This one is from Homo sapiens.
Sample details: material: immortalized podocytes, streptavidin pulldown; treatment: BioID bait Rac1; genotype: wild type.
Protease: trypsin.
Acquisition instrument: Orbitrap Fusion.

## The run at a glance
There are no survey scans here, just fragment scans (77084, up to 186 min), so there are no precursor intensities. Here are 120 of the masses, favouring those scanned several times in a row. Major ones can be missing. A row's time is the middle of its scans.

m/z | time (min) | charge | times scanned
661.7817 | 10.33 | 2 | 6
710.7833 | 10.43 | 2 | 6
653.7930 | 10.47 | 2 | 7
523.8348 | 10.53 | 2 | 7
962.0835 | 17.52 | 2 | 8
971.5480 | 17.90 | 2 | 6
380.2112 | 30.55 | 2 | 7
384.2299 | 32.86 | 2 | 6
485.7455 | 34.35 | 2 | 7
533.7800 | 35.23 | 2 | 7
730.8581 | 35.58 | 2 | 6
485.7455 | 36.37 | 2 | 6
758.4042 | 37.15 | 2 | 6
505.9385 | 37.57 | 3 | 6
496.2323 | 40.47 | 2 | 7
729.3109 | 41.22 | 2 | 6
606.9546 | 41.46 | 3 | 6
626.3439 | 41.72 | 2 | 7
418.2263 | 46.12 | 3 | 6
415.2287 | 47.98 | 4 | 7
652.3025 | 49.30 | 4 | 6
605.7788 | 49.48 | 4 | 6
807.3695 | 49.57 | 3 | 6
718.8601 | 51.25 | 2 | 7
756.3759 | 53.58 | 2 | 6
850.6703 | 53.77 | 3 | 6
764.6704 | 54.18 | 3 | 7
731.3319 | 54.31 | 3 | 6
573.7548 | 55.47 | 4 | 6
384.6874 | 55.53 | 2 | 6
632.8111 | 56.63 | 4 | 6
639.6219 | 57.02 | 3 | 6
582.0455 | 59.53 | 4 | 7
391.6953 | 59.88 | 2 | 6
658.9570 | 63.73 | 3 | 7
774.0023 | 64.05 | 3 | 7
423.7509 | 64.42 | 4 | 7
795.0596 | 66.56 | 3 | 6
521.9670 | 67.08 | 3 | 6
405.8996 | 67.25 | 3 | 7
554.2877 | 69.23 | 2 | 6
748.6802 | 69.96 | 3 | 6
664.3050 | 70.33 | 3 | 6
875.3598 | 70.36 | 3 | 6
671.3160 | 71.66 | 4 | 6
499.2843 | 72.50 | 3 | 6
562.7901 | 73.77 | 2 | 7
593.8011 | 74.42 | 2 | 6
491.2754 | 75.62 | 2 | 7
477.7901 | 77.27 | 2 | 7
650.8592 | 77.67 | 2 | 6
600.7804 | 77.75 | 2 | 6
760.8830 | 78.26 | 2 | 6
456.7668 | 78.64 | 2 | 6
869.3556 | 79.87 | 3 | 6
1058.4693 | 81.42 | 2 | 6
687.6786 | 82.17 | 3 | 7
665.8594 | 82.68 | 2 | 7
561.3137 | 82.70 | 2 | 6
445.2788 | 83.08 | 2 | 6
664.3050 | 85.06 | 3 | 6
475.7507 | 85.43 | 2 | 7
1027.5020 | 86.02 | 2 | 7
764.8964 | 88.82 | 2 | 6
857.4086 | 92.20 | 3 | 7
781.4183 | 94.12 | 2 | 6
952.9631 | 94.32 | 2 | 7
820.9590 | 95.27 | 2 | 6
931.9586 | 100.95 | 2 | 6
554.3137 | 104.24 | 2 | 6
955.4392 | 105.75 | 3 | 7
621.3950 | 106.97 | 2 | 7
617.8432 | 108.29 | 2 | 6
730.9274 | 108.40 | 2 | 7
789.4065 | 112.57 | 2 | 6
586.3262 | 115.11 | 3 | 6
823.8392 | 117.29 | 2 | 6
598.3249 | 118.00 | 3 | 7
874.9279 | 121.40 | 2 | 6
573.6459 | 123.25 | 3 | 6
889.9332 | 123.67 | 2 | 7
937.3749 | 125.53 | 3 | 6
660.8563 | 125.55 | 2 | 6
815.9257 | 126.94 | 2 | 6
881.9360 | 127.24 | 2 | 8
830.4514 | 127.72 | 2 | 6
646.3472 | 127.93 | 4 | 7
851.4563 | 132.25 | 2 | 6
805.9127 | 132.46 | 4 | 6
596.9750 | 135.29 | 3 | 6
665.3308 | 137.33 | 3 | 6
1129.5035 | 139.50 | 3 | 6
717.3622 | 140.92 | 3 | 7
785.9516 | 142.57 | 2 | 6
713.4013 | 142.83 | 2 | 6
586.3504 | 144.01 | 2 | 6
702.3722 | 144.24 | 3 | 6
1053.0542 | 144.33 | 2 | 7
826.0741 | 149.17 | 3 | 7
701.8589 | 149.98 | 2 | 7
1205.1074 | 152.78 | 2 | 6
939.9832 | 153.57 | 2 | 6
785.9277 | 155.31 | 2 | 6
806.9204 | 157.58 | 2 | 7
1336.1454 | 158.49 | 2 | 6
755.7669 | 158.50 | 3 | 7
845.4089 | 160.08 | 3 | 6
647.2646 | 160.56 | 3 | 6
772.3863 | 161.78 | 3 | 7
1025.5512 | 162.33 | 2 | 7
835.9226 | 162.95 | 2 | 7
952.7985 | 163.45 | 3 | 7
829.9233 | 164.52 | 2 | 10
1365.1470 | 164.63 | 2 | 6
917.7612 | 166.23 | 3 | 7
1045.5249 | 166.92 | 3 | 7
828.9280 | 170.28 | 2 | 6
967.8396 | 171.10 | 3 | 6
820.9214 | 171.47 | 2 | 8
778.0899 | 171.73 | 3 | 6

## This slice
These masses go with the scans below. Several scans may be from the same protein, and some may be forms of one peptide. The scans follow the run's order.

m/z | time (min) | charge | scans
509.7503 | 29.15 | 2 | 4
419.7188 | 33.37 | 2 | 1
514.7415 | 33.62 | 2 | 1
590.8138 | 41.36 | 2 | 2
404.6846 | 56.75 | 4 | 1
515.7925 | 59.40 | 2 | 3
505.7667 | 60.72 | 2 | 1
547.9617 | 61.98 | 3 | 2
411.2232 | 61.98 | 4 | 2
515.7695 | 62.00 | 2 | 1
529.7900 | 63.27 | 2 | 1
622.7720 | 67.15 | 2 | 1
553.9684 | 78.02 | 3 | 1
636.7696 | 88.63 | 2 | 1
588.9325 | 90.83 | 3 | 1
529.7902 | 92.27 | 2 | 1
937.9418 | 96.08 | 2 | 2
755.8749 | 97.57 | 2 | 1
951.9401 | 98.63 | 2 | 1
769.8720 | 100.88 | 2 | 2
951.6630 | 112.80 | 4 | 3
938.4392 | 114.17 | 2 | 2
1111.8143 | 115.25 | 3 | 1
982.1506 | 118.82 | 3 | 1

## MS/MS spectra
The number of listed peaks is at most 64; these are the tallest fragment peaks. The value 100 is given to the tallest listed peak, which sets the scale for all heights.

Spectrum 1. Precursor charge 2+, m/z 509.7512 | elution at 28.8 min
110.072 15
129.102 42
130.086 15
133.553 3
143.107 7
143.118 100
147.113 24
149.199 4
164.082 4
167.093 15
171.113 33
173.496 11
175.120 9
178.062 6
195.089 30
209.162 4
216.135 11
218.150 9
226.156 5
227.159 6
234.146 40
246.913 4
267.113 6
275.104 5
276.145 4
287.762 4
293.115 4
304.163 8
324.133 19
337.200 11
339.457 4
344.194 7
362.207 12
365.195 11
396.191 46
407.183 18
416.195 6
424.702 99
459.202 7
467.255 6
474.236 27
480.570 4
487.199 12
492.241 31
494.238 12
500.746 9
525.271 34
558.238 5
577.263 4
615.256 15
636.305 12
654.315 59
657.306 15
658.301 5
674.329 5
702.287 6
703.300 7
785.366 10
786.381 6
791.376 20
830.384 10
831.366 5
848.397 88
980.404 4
Possible peptides: {"AVGHEYQSK": "secure"}
Source protein: Src substrate cortactin (CTTN, Q14247)
Peak identities: 110.072 imm H, 129.102 y1-H2O, 130.086 y1-NH3, 143.118 a2, 147.113 y1, 167.093 int(GH-CO), 171.113 b2, 195.089 int(GH), 216.135 y2-H2O, 234.146 y2, 267.113 int(HE), 275.104 int(EY-H2O), 293.115 int(EY), 324.133 int(GHE), 337.200 a4, 344.194 y3-H2O, 362.207 y3, 365.195 b4, 396.191 y6^2+, 424.702 y7^2+, 474.236 y8^2+, 487.199 int(GHEY), 494.238 b5, 500.746 precursor-H2O^2+, 525.271 y4, 558.238 int(HEYQ), 636.305 y5-H2O, 654.315 y5, 657.306 b6, 785.366 b7, 791.376 y6, 830.384 y7-H2O, 831.366 y7-NH3, 848.397 y7

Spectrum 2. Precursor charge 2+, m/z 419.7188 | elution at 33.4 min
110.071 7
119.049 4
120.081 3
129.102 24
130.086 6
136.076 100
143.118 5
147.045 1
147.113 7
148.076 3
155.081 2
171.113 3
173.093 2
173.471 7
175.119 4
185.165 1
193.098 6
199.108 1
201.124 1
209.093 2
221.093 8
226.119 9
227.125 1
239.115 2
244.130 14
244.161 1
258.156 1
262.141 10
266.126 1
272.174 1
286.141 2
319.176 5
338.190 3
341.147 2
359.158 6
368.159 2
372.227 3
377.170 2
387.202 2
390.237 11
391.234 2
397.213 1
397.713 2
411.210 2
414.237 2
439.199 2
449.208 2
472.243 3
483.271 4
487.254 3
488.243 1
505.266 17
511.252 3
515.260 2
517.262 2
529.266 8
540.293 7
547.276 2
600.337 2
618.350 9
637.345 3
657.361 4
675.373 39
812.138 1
Possible peptides: {"YGIDKDK": "secure"}
Source protein: Src substrate cortactin (CTTN, Q14247)
Peak identities: 129.102 y1-H2O, 130.086 y1-NH3, 136.076 imm Y, 143.118 int(GI-CO), 147.113 y1, 171.113 int(GI), 193.098 a2, 221.093 b2, 244.130 y2-H2O, 262.141 y2, 286.141 int(GID), 338.190 y6^2+, 359.158 int(DKD), 372.227 y3-H2O, 390.237 y3, 411.210 precursor-NH3^2+, 414.237 int(GIDK), 449.208 b4, 472.243 int(IDKD), 487.254 y4-H2O, 488.243 y4-NH3, 505.266 y4, 600.337 y5-H2O, 618.350 y5, 657.361 y6-H2O, 675.373 y6

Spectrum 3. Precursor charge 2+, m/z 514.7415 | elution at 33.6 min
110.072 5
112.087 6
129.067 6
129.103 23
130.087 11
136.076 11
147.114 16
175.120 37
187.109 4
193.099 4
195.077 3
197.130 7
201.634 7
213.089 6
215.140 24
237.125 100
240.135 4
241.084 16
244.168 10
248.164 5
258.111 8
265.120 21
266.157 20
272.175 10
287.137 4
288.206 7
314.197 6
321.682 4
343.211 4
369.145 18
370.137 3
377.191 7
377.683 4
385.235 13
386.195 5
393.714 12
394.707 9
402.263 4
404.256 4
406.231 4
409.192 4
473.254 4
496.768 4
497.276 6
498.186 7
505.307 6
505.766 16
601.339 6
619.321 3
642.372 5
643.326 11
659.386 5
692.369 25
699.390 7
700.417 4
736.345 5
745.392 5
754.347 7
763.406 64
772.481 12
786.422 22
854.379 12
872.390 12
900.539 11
Possible peptides: {"[Gln->pyro-Glu]-QEQEEARR": "secure"}
Source protein: Src substrate cortactin (CTTN, Q14247)
Peak identities: 112.087 imm R-NH3, 175.120 y1, 213.089 a2, 241.084 b2, 266.157 y4^2+, 314.197 y2-NH3, 369.145 b3, 385.235 y3-NH3, 386.195 y6-NH3^2+, 394.707 y6^2+, 402.263 y3, 498.186 b4, 643.326 y5-NH3, 854.379 b7

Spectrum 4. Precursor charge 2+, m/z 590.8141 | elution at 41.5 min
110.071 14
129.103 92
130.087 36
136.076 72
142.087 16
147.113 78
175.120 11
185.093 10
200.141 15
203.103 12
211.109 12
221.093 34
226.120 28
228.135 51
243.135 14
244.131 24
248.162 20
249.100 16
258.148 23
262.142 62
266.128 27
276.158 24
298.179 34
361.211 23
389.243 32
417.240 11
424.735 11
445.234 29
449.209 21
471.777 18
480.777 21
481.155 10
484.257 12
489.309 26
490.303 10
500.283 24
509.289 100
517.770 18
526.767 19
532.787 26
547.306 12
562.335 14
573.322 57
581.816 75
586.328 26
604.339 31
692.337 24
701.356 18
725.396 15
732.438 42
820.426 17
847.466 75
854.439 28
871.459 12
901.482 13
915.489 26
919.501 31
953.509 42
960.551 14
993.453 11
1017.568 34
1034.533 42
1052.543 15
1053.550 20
Against scan 2, this peptide measures about 342.19 Da heavier. The peaks in common include scan 2's b2, b4, y1 and y2. Moved by the same mass, divided by the ion's charge: scan 2's y3 to 732.438 (y6 here), y4 to 847.466 (y7 here), y5 to 960.551 (y8 here), y6 to 1017.568 (y9 here), y6^2+ to 509.289 (y9^2+ here).
Possible peptides: {"YGIDKDKVDK": "secure"}
Source protein: Src substrate cortactin (CTTN, Q14247)
Peak identities: 129.103 y1-H2O, 130.087 y1-NH3, 136.076 imm Y, 147.113 y1, 221.093 b2, 244.131 y2-H2O, 262.142 y2, 361.211 y3, 449.209 b4, 471.777 y8-H2O^2+, 480.777 y8^2+, 489.309 y4, 500.283 y9-H2O^2+, 509.289 y9^2+, 517.770 b9^2+, 581.816 precursor-H2O^2+, 586.328 y5-H2O, 604.339 y5, 692.337 b6, 732.438 y6, 820.426 b7, 847.466 y7, 901.482 b8-H2O, 919.501 b8, 960.551 y8, 1017.568 y9, 1034.533 b9

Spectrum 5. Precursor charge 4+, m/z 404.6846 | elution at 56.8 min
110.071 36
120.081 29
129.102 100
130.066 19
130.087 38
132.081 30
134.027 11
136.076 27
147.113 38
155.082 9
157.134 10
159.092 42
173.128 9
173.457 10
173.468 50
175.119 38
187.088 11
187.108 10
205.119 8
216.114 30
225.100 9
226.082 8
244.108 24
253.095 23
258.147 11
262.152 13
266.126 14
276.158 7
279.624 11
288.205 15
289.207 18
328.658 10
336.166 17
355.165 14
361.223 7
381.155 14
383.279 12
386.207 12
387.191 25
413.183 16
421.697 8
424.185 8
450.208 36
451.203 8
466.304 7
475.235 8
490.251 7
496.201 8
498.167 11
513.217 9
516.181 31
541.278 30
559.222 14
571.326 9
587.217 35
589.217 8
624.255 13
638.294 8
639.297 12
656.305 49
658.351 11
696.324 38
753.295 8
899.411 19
Possible peptides: {"QDKC[Carboxymethyl]ALGWDHQEK": "secure"}
Source protein: Src substrate cortactin (CTTN, Q14247)
Peak identities: 110.071 imm H, 129.102 y1-H2O, 130.087 y1-NH3, 147.113 y1, 159.092 imm W, 226.082 b2-H2O, 258.147 y2-H2O, 276.158 y2, 328.658 y5^2+, 355.165 b3-NH3, 381.155 int(DHQ), 386.207 y3-H2O, 387.191 y3-NH3, 413.183 y6-NH3^2+, 421.697 y6^2+, 450.208 y7^2+, 496.201 int(GWDH), 516.181 b4-NH3, 541.278 y4, 587.217 b5-NH3, 638.294 y5-H2O, 656.305 y5, 899.411 y7

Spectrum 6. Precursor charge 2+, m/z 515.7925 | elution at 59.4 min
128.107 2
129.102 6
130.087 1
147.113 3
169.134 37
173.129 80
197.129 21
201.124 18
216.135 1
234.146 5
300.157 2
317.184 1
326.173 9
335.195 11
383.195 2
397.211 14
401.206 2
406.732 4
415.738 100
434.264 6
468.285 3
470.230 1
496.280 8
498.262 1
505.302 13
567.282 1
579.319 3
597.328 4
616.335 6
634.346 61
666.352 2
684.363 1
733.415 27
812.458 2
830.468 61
Possible peptides: {"TVPVEAVTSK": "secure"}
Source protein: Src substrate cortactin (CTTN, Q14247)
Peak identities: 129.102 y1-H2O, 130.087 y1-NH3, 147.113 y1, 169.134 int(VP-CO), 173.129 a2, 197.129 int(VP), 201.124 b2, 216.135 y2-H2O, 234.146 y2, 300.157 int(VEA), 317.184 y3-H2O, 326.173 int(PVE), 335.195 y3, 397.211 int(PVEA), 401.206 int(EAVT), 406.732 y8-H2O^2+, 415.738 y8^2+, 434.264 y4, 496.280 int(PVEAV), 505.302 y5, 579.319 b6-H2O, 597.328 b6, 616.335 y6-H2O, 634.346 y6, 733.415 y7, 812.458 y8-H2O, 830.468 y8

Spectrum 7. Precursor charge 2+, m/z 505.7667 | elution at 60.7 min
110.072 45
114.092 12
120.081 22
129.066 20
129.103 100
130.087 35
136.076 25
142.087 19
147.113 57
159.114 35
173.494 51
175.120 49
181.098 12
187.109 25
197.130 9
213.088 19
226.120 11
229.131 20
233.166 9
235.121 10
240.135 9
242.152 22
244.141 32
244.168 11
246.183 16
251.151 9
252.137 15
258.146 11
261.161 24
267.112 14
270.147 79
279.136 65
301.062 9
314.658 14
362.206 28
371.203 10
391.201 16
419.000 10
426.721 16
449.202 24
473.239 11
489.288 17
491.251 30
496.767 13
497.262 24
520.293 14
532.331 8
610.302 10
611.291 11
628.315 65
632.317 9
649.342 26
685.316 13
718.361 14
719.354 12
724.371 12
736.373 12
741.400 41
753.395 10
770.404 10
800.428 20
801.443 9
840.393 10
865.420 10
Possible peptides: {"[Formyl]-LQLHESQK": "probable"}
Source protein: Src substrate cortactin (CTTN, Q14247)
Peak identities: 110.072 imm H, 114.092 a1, 129.103 y1-H2O, 130.087 y1-NH3, 142.087 b1, 147.113 y1, 242.152 a2, 251.151 int(LH), 252.137 b2-H2O, 258.146 y2-NH3, 267.112 int(HE), 270.147 b2, 314.658 y5^2+, 362.206 y3, 371.203 y6^2+, 426.721 y7-NH3^2+, 473.239 y4-H2O, 491.251 y4, 496.767 precursor-H2O^2+, 497.262 precursor-NH3^2+, 520.293 b4, 610.302 y5-H2O, 611.291 y5-NH3, 628.315 y5, 632.317 b5-NH3, 649.342 b5, 718.361 b6-H2O, 719.354 b6-NH3, 724.371 y6-NH3, 736.373 b6, 741.400 y6

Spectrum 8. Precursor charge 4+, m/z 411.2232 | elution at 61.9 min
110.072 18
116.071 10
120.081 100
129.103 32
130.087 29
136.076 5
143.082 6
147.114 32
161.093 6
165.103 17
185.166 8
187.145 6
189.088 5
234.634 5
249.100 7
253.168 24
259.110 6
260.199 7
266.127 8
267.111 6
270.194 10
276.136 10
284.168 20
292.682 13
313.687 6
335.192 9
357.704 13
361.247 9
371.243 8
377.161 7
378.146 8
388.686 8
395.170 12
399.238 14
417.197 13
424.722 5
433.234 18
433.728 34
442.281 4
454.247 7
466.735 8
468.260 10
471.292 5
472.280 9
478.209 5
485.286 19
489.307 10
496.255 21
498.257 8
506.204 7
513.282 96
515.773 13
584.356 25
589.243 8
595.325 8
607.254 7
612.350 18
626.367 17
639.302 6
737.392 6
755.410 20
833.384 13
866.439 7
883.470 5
Possible peptides: {"LRENVFQEHQTLK": "secure"}
Source protein: Src substrate cortactin (CTTN, Q14247)
Peak identities: 110.072 imm H, 120.081 imm F, 129.103 y1-H2O, 130.087 y1-NH3, 147.114 y1, 249.100 int(EH-H2O), 253.168 b2-NH3, 260.199 y2, 266.127 int(HQ), 267.111 int(EH), 270.194 b2, 276.136 int(FQ), 313.687 y5^2+, 361.247 y3, 371.243 a3, 377.161 int(QEH-H2O), 395.170 int(QEH), 399.238 b3, 433.234 y7-H2O^2+, 433.728 y7-NH3^2+, 471.292 y4-H2O, 472.280 y4-NH3, 485.286 a4, 489.307 y4, 496.255 b4-NH3, 513.282 b4, 515.773 y8^2+, 584.356 a5, 595.325 b5-NH3, 612.350 b5, 626.367 y5, 755.410 y6, 866.439 y7-NH3, 883.470 y7

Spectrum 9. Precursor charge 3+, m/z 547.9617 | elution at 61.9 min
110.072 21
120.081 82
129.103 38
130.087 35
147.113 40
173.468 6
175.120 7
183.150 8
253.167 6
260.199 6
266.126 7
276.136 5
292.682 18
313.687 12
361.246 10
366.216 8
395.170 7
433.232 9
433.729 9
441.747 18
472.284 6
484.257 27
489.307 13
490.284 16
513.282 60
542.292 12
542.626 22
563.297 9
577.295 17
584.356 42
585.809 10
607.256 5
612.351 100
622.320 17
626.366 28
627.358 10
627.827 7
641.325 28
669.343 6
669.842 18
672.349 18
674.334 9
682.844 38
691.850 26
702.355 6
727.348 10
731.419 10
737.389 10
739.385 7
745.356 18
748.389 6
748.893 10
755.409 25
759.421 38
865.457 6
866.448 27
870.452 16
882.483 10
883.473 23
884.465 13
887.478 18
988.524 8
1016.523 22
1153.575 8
Same neutral mass as scan 8, at another charge and at about the same time. Shared peaks include that scan's y1, y2, y3, y4, y5, y5^2+, y6 and y7.
Possible peptides: {"LRENVFQEHQTLK": "secure"}
Source protein: Src substrate cortactin (CTTN, Q14247)
Peak identities: 110.072 imm H, 120.081 imm F, 129.103 y1-H2O, 130.087 y1-NH3, 147.113 y1, 253.167 b2-NH3, 260.199 y2, 266.126 int(HQ), 276.136 int(FQ), 313.687 y5^2+, 361.246 y3, 395.170 int(QEH), 433.232 y7-H2O^2+, 433.729 y7-NH3^2+, 472.284 y4-NH3, 489.307 y4, 513.282 b4, 542.292 precursor-NH3^3+, 542.626 precursor-NH3^3+ isotope, 577.295 b9^2+, 584.356 a5, 612.351 b5, 626.366 y5, 641.325 b10^2+, 682.844 b11-H2O^2+, 691.850 b11^2+, 739.385 b12-H2O^2+, 748.389 b12^2+, 748.893 b12^2+ isotope, 755.409 y6, 759.421 b6, 865.457 y7-H2O, 866.448 y7-NH3, 870.452 b7-NH3, 883.473 y7, 887.478 b7, 988.524 a8, 1016.523 b8, 1153.575 b9

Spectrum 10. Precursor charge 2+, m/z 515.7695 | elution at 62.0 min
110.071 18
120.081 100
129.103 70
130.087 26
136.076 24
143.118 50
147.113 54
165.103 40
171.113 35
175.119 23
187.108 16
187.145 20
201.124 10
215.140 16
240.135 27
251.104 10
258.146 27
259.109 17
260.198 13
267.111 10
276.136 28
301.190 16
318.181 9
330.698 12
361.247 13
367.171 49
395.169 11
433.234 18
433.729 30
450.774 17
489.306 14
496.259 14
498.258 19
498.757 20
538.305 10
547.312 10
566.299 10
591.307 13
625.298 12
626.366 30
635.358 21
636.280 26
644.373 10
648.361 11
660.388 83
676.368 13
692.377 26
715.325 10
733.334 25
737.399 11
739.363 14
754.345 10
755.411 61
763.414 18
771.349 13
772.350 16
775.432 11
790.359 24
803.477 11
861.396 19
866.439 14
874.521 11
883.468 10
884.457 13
Compared with scan 9, the neutral mass is about 611.34 Da lighter. Shared peaks include that scan's y1, y2, y3, y4, y5, y6 and y7. Moved by the same mass: that scan's b7 to 276.136 (b2 here).
Possible peptides: {"FQEHQTLK": "secure"}
Source protein: Src substrate cortactin (CTTN, Q14247)
Peak identities: 110.071 imm H, 120.081 imm F, 129.103 y1-H2O, 130.087 y1-NH3, 147.113 y1, 259.109 b2-NH3, 260.198 y2, 276.136 b2, 361.247 y3, 395.169 int(QEH), 433.234 y7-H2O^2+, 433.729 y7-NH3^2+, 489.306 y4, 626.366 y5, 737.399 y6-H2O, 755.411 y6, 771.349 b6, 866.439 y7-NH3, 883.468 y7

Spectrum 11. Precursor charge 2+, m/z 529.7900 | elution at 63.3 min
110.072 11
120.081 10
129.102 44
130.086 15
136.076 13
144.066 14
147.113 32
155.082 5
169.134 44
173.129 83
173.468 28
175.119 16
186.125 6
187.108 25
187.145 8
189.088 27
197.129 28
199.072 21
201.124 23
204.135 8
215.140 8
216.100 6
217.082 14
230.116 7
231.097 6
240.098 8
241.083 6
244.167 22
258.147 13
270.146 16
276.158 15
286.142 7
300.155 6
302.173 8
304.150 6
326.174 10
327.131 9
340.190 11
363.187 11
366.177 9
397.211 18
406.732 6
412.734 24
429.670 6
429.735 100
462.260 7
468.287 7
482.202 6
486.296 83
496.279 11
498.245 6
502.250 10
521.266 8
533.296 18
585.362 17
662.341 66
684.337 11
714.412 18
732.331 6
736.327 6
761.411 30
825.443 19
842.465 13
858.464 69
Against scan 6, this peptide measures about 27.99 Da heavier. Recurring here: scan 6's b2 and y1. Shifted by that mass: that scan's y3 to 363.187, y4 to 462.260, y5 to 533.296, y6 to 662.341, y7 to 761.411.
Possible peptides: {"TVPVEAVTS[Formyl]K": "favoured", "TVPVEAVT[Formyl]SK": "outside chance"}
Localization is not certain.
Source protein: Src substrate cortactin (CTTN, Q14247)
Peak identities (top candidate): 129.102 y1-H2O, 130.086 y1-NH3, 147.113 y1, 173.129 a2, 201.124 b2, 258.147 y5-H2O^2+, 300.155 int(VEA), 326.174 int(PVE), 363.187 y3, 397.211 int(PVEA), 429.735 y8^2+, 462.260 y4, 496.279 int(PVEAV), 533.296 y5, 662.341 y6, 761.411 y7, 858.464 y8

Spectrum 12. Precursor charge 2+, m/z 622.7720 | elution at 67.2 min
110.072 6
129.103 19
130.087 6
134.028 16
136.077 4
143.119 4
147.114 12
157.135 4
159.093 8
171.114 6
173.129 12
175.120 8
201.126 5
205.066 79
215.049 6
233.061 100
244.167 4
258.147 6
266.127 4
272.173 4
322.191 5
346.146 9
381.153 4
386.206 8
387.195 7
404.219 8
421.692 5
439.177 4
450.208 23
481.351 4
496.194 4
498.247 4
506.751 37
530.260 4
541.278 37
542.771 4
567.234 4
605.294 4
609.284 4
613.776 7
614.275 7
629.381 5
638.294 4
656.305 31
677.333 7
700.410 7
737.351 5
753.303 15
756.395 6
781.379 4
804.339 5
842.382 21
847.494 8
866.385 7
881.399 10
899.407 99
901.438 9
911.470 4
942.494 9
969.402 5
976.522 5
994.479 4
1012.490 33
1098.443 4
Compared with scan 5, the neutral mass is about 371.18 Da lighter. Recurring here: that scan's y1, y4, y5, y6^2+, y7 and y7^2+.
Possible peptides: {"C[Carboxymethyl]ALGWDHQEK": "secure"}
Source protein: Src substrate cortactin (CTTN, Q14247)
Peak identities: 110.072 imm H, 129.103 y1-H2O, 130.087 y1-NH3, 134.028 a1, 143.119 int(LG-CO), 147.114 y1, 159.093 imm W, 171.114 int(LG), 205.066 a2, 215.049 b2-H2O, 233.061 b2, 258.147 y2-H2O, 266.127 int(HQ), 346.146 b3, 381.153 int(DHQ), 386.206 y3-H2O, 387.195 y3-NH3, 404.219 y3, 421.692 y6^2+, 439.177 int(WDH), 450.208 y7^2+, 496.194 int(GWDH), 506.751 y8^2+, 541.278 y4, 567.234 int(WDHQ), 613.776 precursor-H2O^2+, 614.275 precursor-H2O^2+ isotope, 638.294 y5-H2O, 656.305 y5, 842.382 y6, 881.399 y7-H2O, 899.407 y7, 969.402 b8, 994.479 y8-H2O, 1012.490 y8, 1098.443 b9

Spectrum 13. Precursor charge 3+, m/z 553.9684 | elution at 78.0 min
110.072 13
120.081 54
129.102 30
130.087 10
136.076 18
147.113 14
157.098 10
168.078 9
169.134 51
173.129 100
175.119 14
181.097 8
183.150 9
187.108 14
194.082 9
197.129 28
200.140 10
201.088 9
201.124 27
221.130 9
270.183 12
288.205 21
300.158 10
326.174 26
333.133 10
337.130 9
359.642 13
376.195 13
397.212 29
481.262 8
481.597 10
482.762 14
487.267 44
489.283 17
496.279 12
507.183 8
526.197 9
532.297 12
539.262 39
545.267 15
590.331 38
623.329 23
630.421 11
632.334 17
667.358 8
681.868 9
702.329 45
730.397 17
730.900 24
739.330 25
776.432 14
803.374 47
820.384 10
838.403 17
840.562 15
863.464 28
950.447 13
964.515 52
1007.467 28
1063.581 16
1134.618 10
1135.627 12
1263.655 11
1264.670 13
Relative to scan 6, the neutral mass is about 629.31 Da heavier. The peaks in common include that scan's b2. Moved by the same mass: that scan's y1 to 776.432 (y6 here), y2 to 863.464 (y7 here), y3 to 964.515 (y8 here), y4 to 1063.581 (y9 here), y5 to 1134.618 (y10 here).
Possible peptides: {"TVPVEAVTSK[Carboxymethyl]TSNIR": "favoured"}
Source protein: Src substrate cortactin (CTTN, Q14247), if the peptide is right
Peak identities: 173.129 a2, 175.119 y1, 201.124 b2, 270.183 a3, 288.205 y2, 300.158 int(VEA), 326.174 int(PVE), 397.212 int(PVEA), 482.762 y8^2+, 487.267 y13^3+, 489.283 y4, 496.279 int(PVEAV), 532.297 y9^2+, 590.331 y5, 623.329 y11-H2O^2+, 632.334 y11^2+, 681.868 y12^2+, 730.397 y13^2+, 730.900 y13^2+ isotope, 776.432 y6, 863.464 y7, 964.515 y8, 1063.581 y9, 1134.618 y10, 1135.627 y10 isotope, 1263.655 y11, 1264.670 y11 isotope

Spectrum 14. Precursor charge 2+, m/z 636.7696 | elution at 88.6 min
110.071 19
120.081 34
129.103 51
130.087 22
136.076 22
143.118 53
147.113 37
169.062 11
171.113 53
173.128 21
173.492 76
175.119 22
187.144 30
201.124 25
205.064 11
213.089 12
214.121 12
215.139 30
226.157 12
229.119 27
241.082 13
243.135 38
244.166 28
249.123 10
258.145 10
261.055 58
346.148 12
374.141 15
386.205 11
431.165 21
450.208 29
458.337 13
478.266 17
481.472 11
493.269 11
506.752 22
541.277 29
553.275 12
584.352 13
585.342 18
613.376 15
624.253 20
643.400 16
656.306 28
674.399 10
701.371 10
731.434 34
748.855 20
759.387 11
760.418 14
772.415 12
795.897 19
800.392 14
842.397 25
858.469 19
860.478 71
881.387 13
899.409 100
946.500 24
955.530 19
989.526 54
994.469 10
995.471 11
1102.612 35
Against scan 12, the neutral mass is about 28.00 Da heavier. The peaks in common include that scan's y1, y4, y5, y6, y7, y7^2+ and y8^2+. Shifted by that mass: that scan's b2 to 261.055, b3 to 374.141.
Possible peptides: {"[Formyl]-C[Carboxymethyl]ALGWDHQEK": "probable"}
Source protein: Src substrate cortactin (CTTN, Q14247)
Peak identities: 110.071 imm H, 129.103 y1-H2O, 130.087 y1-NH3, 147.113 y1, 258.145 y2-H2O, 261.055 b2, 346.148 a3, 374.141 b3, 386.205 y3-H2O, 431.165 b4, 450.208 y7^2+, 506.752 y8^2+, 541.277 y4, 656.306 y5, 842.397 y6, 881.387 y7-H2O, 899.409 y7, 995.471 y8-NH3

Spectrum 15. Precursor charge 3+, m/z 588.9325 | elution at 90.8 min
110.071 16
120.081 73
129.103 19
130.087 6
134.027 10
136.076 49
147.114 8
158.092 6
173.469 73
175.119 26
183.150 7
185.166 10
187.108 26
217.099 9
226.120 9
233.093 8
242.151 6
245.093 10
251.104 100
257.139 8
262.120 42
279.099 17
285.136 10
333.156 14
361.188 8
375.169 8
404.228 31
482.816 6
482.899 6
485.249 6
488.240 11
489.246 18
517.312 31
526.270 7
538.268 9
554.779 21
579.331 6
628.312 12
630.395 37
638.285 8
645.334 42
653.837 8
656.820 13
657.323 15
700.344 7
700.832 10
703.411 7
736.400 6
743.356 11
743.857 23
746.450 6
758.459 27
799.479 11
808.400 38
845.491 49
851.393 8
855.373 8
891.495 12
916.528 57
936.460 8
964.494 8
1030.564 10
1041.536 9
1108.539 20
Possible peptides: {"DYSSGFGGK[Carboxymethyl]YGVQADR": "favoured"}
Source protein: Src substrate cortactin (CTTN, Q14247), if the peptide is right
Peak identities: 120.081 imm F, 136.076 imm Y, 158.092 y1-NH3, 175.119 y1, 251.104 a2, 262.120 int(GFG), 279.099 b2, 361.188 y3, 489.246 y4, 526.270 y9^2+, 554.779 y10^2+, 628.312 y11^2+, 645.334 y6, 656.820 y12^2+, 657.323 y12^2+ isotope, 700.344 y13^2+, 743.857 y14^2+, 808.400 y7, 1108.539 y10

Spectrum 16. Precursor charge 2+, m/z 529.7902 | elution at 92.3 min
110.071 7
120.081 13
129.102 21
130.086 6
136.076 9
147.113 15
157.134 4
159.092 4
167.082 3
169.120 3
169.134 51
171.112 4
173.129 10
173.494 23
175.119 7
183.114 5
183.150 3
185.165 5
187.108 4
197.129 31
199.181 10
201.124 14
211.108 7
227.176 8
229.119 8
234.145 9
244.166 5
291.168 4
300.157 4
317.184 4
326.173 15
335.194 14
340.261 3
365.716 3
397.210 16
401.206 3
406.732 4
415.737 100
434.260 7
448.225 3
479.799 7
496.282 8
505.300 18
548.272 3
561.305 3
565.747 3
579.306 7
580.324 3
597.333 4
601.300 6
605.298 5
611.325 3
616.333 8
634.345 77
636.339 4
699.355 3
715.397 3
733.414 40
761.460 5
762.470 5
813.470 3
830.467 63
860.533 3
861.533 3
Against scan 6, the neutral mass is about 28.00 Da heavier. Recurring here: that scan's y2, y3, y4, y5, y6, y7, y8 and y8^2+. Shifted by that mass: scan 6's b2 to 229.119.
Possible peptides: {"[Formyl]-TVPVEAVTSK": "favoured", "T[Formyl]VPVEAVTSK": "outside chance"}
Localization is not certain.
Source protein: Src substrate cortactin (CTTN, Q14247)
Peak identities (top candidate): 129.102 y1-H2O, 130.086 y1-NH3, 147.113 y1, 169.134 int(VP-CO), 171.112 int(AV), 197.129 int(VP), 201.124 a2, 211.108 b2-H2O, 229.119 b2, 234.145 y2, 300.157 int(VEA), 317.184 y3-H2O, 326.173 b3, 335.194 y3, 397.210 int(PVEA), 401.206 int(EAVT), 406.732 y8-H2O^2+, 415.737 y8^2+, 434.260 y4, 496.282 int(PVEAV), 505.300 y5, 616.333 y6-H2O, 634.345 y6, 715.397 y7-H2O, 733.414 y7, 830.467 y8

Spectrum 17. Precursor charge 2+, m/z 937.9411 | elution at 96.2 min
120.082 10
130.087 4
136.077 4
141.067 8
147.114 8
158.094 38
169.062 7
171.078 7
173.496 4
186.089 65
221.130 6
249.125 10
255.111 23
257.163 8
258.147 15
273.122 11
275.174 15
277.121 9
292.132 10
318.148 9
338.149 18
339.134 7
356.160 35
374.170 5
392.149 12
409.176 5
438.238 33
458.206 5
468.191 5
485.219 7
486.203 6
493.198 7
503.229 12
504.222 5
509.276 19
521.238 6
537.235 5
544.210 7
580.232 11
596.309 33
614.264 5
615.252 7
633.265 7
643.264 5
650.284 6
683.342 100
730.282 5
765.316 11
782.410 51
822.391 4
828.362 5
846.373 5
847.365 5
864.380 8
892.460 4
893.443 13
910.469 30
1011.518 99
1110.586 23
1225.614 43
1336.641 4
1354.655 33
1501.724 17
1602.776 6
Possible peptides: {"NASTFEDVTQVSSAYQK": "secure"}
Source protein: Src substrate cortactin (CTTN, Q14247)
Peak identities: 120.082 imm F, 130.087 y1-NH3, 136.077 imm Y, 147.114 y1, 158.094 a2, 169.062 b2-NH3, 186.089 b2, 221.130 int(TF-CO), 249.125 int(TF), 255.111 b3-H2O, 257.163 y2-H2O, 258.147 y2-NH3, 273.122 b3, 275.174 y2, 277.121 int(FE), 292.132 int(YQ), 356.160 b4-H2O, 374.170 b4, 392.149 int(FED), 409.176 int(SSAY), 438.238 y3, 493.198 int(TFED), 503.229 b5-H2O, 509.276 y4, 521.238 b5, 596.309 y5, 650.284 b6, 683.342 y6, 765.316 b7, 782.410 y7, 846.373 b8-H2O, 864.380 b8, 892.460 y8-H2O, 893.443 y8-NH3, 910.469 y8, 1011.518 y9, 1110.586 y10, 1225.614 y11, 1336.641 y12-H2O, 1354.655 y12, 1501.724 y13, 1602.776 y14

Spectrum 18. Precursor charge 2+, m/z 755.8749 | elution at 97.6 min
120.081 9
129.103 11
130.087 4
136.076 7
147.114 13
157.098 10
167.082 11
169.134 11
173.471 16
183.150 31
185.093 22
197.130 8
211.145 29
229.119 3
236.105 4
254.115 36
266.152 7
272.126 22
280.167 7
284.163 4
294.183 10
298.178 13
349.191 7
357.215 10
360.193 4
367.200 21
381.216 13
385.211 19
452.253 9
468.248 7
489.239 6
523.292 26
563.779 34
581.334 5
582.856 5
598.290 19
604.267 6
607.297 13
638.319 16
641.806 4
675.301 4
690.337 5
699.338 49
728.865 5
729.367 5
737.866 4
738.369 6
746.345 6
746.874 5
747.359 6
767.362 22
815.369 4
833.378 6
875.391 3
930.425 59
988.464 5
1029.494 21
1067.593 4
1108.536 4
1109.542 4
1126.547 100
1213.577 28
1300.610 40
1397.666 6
Possible peptides: {"LPSSPVYEDAASFK": "secure"}
Source protein: Src substrate cortactin (CTTN, Q14247)
Peak identities: 120.081 imm F, 129.103 y1-H2O, 130.087 y1-NH3, 136.076 imm Y, 147.114 y1, 157.098 int(PS-CO), 167.082 int(PS-H2O), 169.134 int(PV-CO), 183.150 a2, 185.093 int(PS), 197.130 int(PV), 211.145 b2, 254.115 int(PSS-H2O), 266.152 int(SPV-H2O), 272.126 int(PSS), 280.167 b3-H2O, 284.163 int(SPV), 294.183 y2, 298.178 b3, 357.215 a4, 360.193 int(PVY), 367.200 b4-H2O, 381.216 y3, 385.211 b4, 452.253 y4, 468.248 int(PSSPV), 489.239 int(PVYE), 523.292 y5, 563.779 y10^2+, 581.334 b6, 598.290 y11-H2O^2+, 604.267 int(PVYED), 607.297 y11^2+, 638.319 y6, 641.806 y12-H2O^2+, 675.301 int(PVYEDA), 690.337 y13-H2O^2+, 699.338 y13^2+, 746.874 precursor-H2O^2+, 767.362 y7, 930.425 y8, 988.464 b9, 1029.494 y9, 1108.536 y10-H2O, 1109.542 y10-H2O isotope, 1126.547 y10, 1213.577 y11, 1300.610 y12, 1397.666 y13

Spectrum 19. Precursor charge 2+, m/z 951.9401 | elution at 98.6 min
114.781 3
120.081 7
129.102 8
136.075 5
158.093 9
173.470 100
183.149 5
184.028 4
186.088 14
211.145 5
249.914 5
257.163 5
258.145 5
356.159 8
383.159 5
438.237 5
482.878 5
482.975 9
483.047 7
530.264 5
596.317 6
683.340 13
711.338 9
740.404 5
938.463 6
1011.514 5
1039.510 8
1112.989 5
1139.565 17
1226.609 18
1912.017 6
Possible peptides: {"NASTFEDVTQVS[Formyl]SAYQK": "outside chance", "NASTFEDVT[Formyl]QVSSAYQK": "outside chance", "NASTFEDVTQVSS[Formyl]AYQK": "outside chance"}
Localization is not certain.
Source protein: Src substrate cortactin (CTTN, Q14247), if the peptide is right
Peak identities (top candidate): 120.081 imm F, 129.102 y1-H2O, 136.075 imm Y, 158.093 a2, 186.088 b2, 257.163 y2-H2O, 258.145 y2-NH3, 356.159 b4-H2O, 438.237 y3, 711.338 y6, 938.463 y8, 1039.510 y9

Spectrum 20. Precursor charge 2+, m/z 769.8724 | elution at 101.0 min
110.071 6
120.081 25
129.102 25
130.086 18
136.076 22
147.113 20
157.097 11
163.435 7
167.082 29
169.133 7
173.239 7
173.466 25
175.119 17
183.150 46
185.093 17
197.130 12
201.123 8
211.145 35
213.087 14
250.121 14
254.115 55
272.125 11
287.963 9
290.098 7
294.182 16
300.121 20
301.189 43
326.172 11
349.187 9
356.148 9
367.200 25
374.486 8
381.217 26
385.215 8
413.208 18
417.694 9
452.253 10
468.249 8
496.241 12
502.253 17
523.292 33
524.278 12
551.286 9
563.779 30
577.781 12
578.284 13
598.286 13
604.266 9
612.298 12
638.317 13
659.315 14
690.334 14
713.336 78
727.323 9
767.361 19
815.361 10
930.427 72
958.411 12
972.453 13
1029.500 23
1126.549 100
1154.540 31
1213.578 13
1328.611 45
Against scan 18, this peptide measures about 27.99 Da heavier. Recurring here: scan 18's y5, y6, y7, y8, y9, y10, y10^2+ and y11. Shifted by that mass, divided by the ion's charge: that scan's b3 to 326.172, b4 to 413.208, y12 to 1328.611, y13^2+ to 713.336.
Possible peptides: {"LPS[Formyl]SPVYEDAASFK": "probable"}
Source protein: Src substrate cortactin (CTTN, Q14247)
Peak identities: 120.081 imm F, 129.102 y1-H2O, 130.086 y1-NH3, 136.076 imm Y, 147.113 y1, 157.097 int(SP-CO), 167.082 int(SP-H2O), 169.133 int(PV-CO), 183.150 a2, 185.093 int(SP), 197.130 int(PV), 211.145 b2, 213.087 int(PS[Formyl]), 294.182 y2, 300.121 int(PS[Formyl]S), 326.172 b3, 381.217 y3, 413.208 b4, 452.253 y4, 496.241 int(PS[Formyl]SPV), 523.292 y5, 563.779 y10^2+, 598.286 y11-H2O^2+, 604.266 int(PVYED), 638.317 y6, 713.336 y13^2+, 767.361 y7, 930.427 y8, 1029.500 y9, 1126.549 y10, 1213.578 y11, 1328.611 y12

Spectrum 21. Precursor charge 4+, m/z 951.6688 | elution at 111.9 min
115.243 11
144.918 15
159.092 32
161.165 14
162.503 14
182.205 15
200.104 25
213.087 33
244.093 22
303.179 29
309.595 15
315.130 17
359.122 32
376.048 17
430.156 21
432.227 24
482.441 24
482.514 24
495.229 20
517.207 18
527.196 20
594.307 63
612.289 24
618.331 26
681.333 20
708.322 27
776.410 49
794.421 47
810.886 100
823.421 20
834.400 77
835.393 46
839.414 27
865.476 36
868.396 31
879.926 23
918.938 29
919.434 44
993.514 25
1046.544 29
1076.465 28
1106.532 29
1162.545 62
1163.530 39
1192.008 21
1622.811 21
Possible peptides: {"ASAGHAVSIAQDDAGADDWETDPDFVNDVSEK[Carboxymethyl]EQR": "uncertain"}
Source protein: Src substrate cortactin (CTTN, Q14247), if the peptide is right
Peak identities: 159.092 imm W, 200.104 int(AQ), 213.087 int(DP), 244.093 int(QD), 303.179 y2, 315.130 int(AQD), 359.122 int(QDD), 430.156 int(AQDD), 432.227 y3, 495.229 b6, 594.307 b7, 612.289 b13^2+, 618.331 y4, 681.333 b8, 776.410 b9-H2O, 794.421 b9, 810.886 y13^2+, 834.400 y6, 868.396 y14^2+, 918.938 y15^2+, 919.434 y15^2+ isotope, 993.514 b11, 1076.465 y17^2+, 1162.545 y9

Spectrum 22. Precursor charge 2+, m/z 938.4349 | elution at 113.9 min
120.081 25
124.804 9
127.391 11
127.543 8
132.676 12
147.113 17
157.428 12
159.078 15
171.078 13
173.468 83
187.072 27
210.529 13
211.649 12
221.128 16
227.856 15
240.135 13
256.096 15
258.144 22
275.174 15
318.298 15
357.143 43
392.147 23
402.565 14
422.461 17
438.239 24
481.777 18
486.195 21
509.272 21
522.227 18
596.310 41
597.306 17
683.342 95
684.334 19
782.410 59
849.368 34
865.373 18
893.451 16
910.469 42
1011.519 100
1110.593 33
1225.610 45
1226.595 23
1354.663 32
Compared with scan 17, the neutral mass is about 0.99 Da heavier. Recurring here: scan 17's y5, y6, y7, y8, y9, y10, y11 and y12. Moved by the same mass: that scan's b2 to 187.072, b5 to 522.227, b8 to 865.373.
Possible peptides: {"N[Deamidated]ASTFEDVTQVSSAYQK": "secure"}
Source protein: Src substrate cortactin (CTTN, Q14247)
Peak identities: 120.081 imm F, 147.113 y1, 159.078 a2, 187.072 b2, 256.096 b3-H2O, 258.144 y2-NH3, 275.174 y2, 357.143 b4-H2O, 392.147 int(FED), 438.239 y3, 509.272 y4, 522.227 b5, 596.310 y5, 683.342 y6, 782.410 y7, 865.373 b8, 893.451 y8-NH3, 910.469 y8, 1011.519 y9, 1110.593 y10, 1225.610 y11, 1354.663 y12

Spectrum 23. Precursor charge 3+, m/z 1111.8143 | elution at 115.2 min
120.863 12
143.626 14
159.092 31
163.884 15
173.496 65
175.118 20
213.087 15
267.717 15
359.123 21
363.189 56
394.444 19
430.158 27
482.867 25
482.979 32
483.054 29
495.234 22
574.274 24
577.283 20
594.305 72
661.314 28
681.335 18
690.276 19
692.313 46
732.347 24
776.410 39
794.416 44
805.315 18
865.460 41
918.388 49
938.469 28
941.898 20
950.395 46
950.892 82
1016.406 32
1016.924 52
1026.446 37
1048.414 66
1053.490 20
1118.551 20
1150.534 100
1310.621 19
Possible peptides: {"ASAGHAVSIAQDDAGADDWETDPDFVN[Deamidated]DVSEK": "probable"}
Source protein: Src substrate cortactin (CTTN, Q14247)
Peak identities: 159.092 imm W, 359.123 int(QDD), 363.189 y3, 430.158 int(AQDD), 495.234 b6, 577.283 y5, 594.305 b7, 681.335 b8, 692.313 y6, 776.410 b9-H2O, 794.416 b9, 865.460 b10, 1026.446 b21-NH3^2+, 1053.490 y9, 1150.534 y10

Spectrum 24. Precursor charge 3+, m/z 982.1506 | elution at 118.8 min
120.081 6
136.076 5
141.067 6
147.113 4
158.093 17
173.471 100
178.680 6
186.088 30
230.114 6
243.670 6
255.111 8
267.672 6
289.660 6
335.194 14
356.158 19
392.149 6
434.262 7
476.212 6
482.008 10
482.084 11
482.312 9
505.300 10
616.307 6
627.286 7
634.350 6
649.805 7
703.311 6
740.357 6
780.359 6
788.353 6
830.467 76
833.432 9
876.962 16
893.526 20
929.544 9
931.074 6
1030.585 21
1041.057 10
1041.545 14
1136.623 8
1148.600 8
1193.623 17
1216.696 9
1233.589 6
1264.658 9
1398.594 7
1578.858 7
Compared with scan 17, this peptide measures about 1069.56 Da heavier. Recurring here: scan 17's b2 and y1. Shifted by that mass: that scan's y4 to 1578.858 (y14 here).
Possible peptides: {"NASTFEDVTQVSSAYQK[Carboxymethyl]TVPVEAVTSK": "favoured"}
Source protein: Src substrate cortactin (CTTN, Q14247), if the peptide is right
Peak identities: 120.081 imm F, 136.076 imm Y, 147.113 y1, 158.093 a2, 186.088 b2, 230.114 int(TQ), 255.111 b3-H2O, 335.194 y3, 356.158 b4-H2O, 392.149 int(FED), 434.262 y4, 505.300 y5, 634.350 y6, 830.467 y8, 833.432 y15^2+, 876.962 y16^2+, 929.544 y9, 1030.585 y10, 1041.057 y19^2+, 1216.696 y11, 1578.858 y14

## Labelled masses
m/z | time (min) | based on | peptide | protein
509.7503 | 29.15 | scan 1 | AVGHEYQSK | CTTN
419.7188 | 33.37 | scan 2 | YGIDKDK | CTTN
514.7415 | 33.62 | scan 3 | [Gln->pyro-Glu]-QEQEEARR | CTTN
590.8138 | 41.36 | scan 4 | YGIDKDKVDK | CTTN
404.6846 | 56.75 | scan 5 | QDKC[Carboxymethyl]ALGWDHQEK | CTTN
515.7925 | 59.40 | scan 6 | TVPVEAVTSK | CTTN
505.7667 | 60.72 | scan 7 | [Formyl]-LQLHESQK | CTTN
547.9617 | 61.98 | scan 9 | LRENVFQEHQTLK | CTTN
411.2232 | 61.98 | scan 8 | LRENVFQEHQTLK | CTTN
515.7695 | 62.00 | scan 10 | FQEHQTLK | CTTN
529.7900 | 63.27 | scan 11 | TVPVEAVTS[Formyl]K (site uncertain) | CTTN
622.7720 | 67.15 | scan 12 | C[Carboxymethyl]ALGWDHQEK | CTTN
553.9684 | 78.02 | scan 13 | TVPVEAVTSK[Carboxymethyl]TSNIR (uncertain) | CTTN, if the peptide is right
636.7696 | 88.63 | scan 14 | [Formyl]-C[Carboxymethyl]ALGWDHQEK | CTTN
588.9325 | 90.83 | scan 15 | DYSSGFGGK[Carboxymethyl]YGVQADR (uncertain) | CTTN, if the peptide is right
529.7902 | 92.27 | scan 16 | [Formyl]-TVPVEAVTSK (site uncertain) | CTTN
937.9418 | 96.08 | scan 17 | NASTFEDVTQVSSAYQK | CTTN
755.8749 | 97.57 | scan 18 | LPSSPVYEDAASFK | CTTN
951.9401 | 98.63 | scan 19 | NASTFEDVTQVS[Formyl]SAYQK (only a guess) | CTTN, if the peptide is right
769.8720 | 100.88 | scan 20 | LPS[Formyl]SPVYEDAASFK | CTTN
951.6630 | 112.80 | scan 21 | ASAGHAVSIAQDDAGADDWETDPDFVNDVSEK[Carboxymethyl]EQR (only a guess) | CTTN, if the peptide is right
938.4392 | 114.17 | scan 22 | N[Deamidated]ASTFEDVTQVSSAYQK | CTTN
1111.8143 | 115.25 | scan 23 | ASAGHAVSIAQDDAGADDWETDPDFVN[Deamidated]DVSEK | CTTN
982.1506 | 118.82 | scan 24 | NASTFEDVTQVSSAYQK[Carboxymethyl]TVPVEAVTSK (uncertain) | CTTN, if the peptide is right

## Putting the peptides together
- Scans 1, 2, 3, 4, 5, 6, 7, 8, 9, 10, 11, 12, 14, 16, 17, 18, 20, 22 and 23: 13 peptides of Src substrate cortactin (CTTN, Q14247). These scans cover residues 4-35, 58-70, 99-107, 199-208, 243-263, 320-346, 382-389 and 415-428 of its 550 residues. Scans 13, 15, 19, 21 and 24 may belong here too.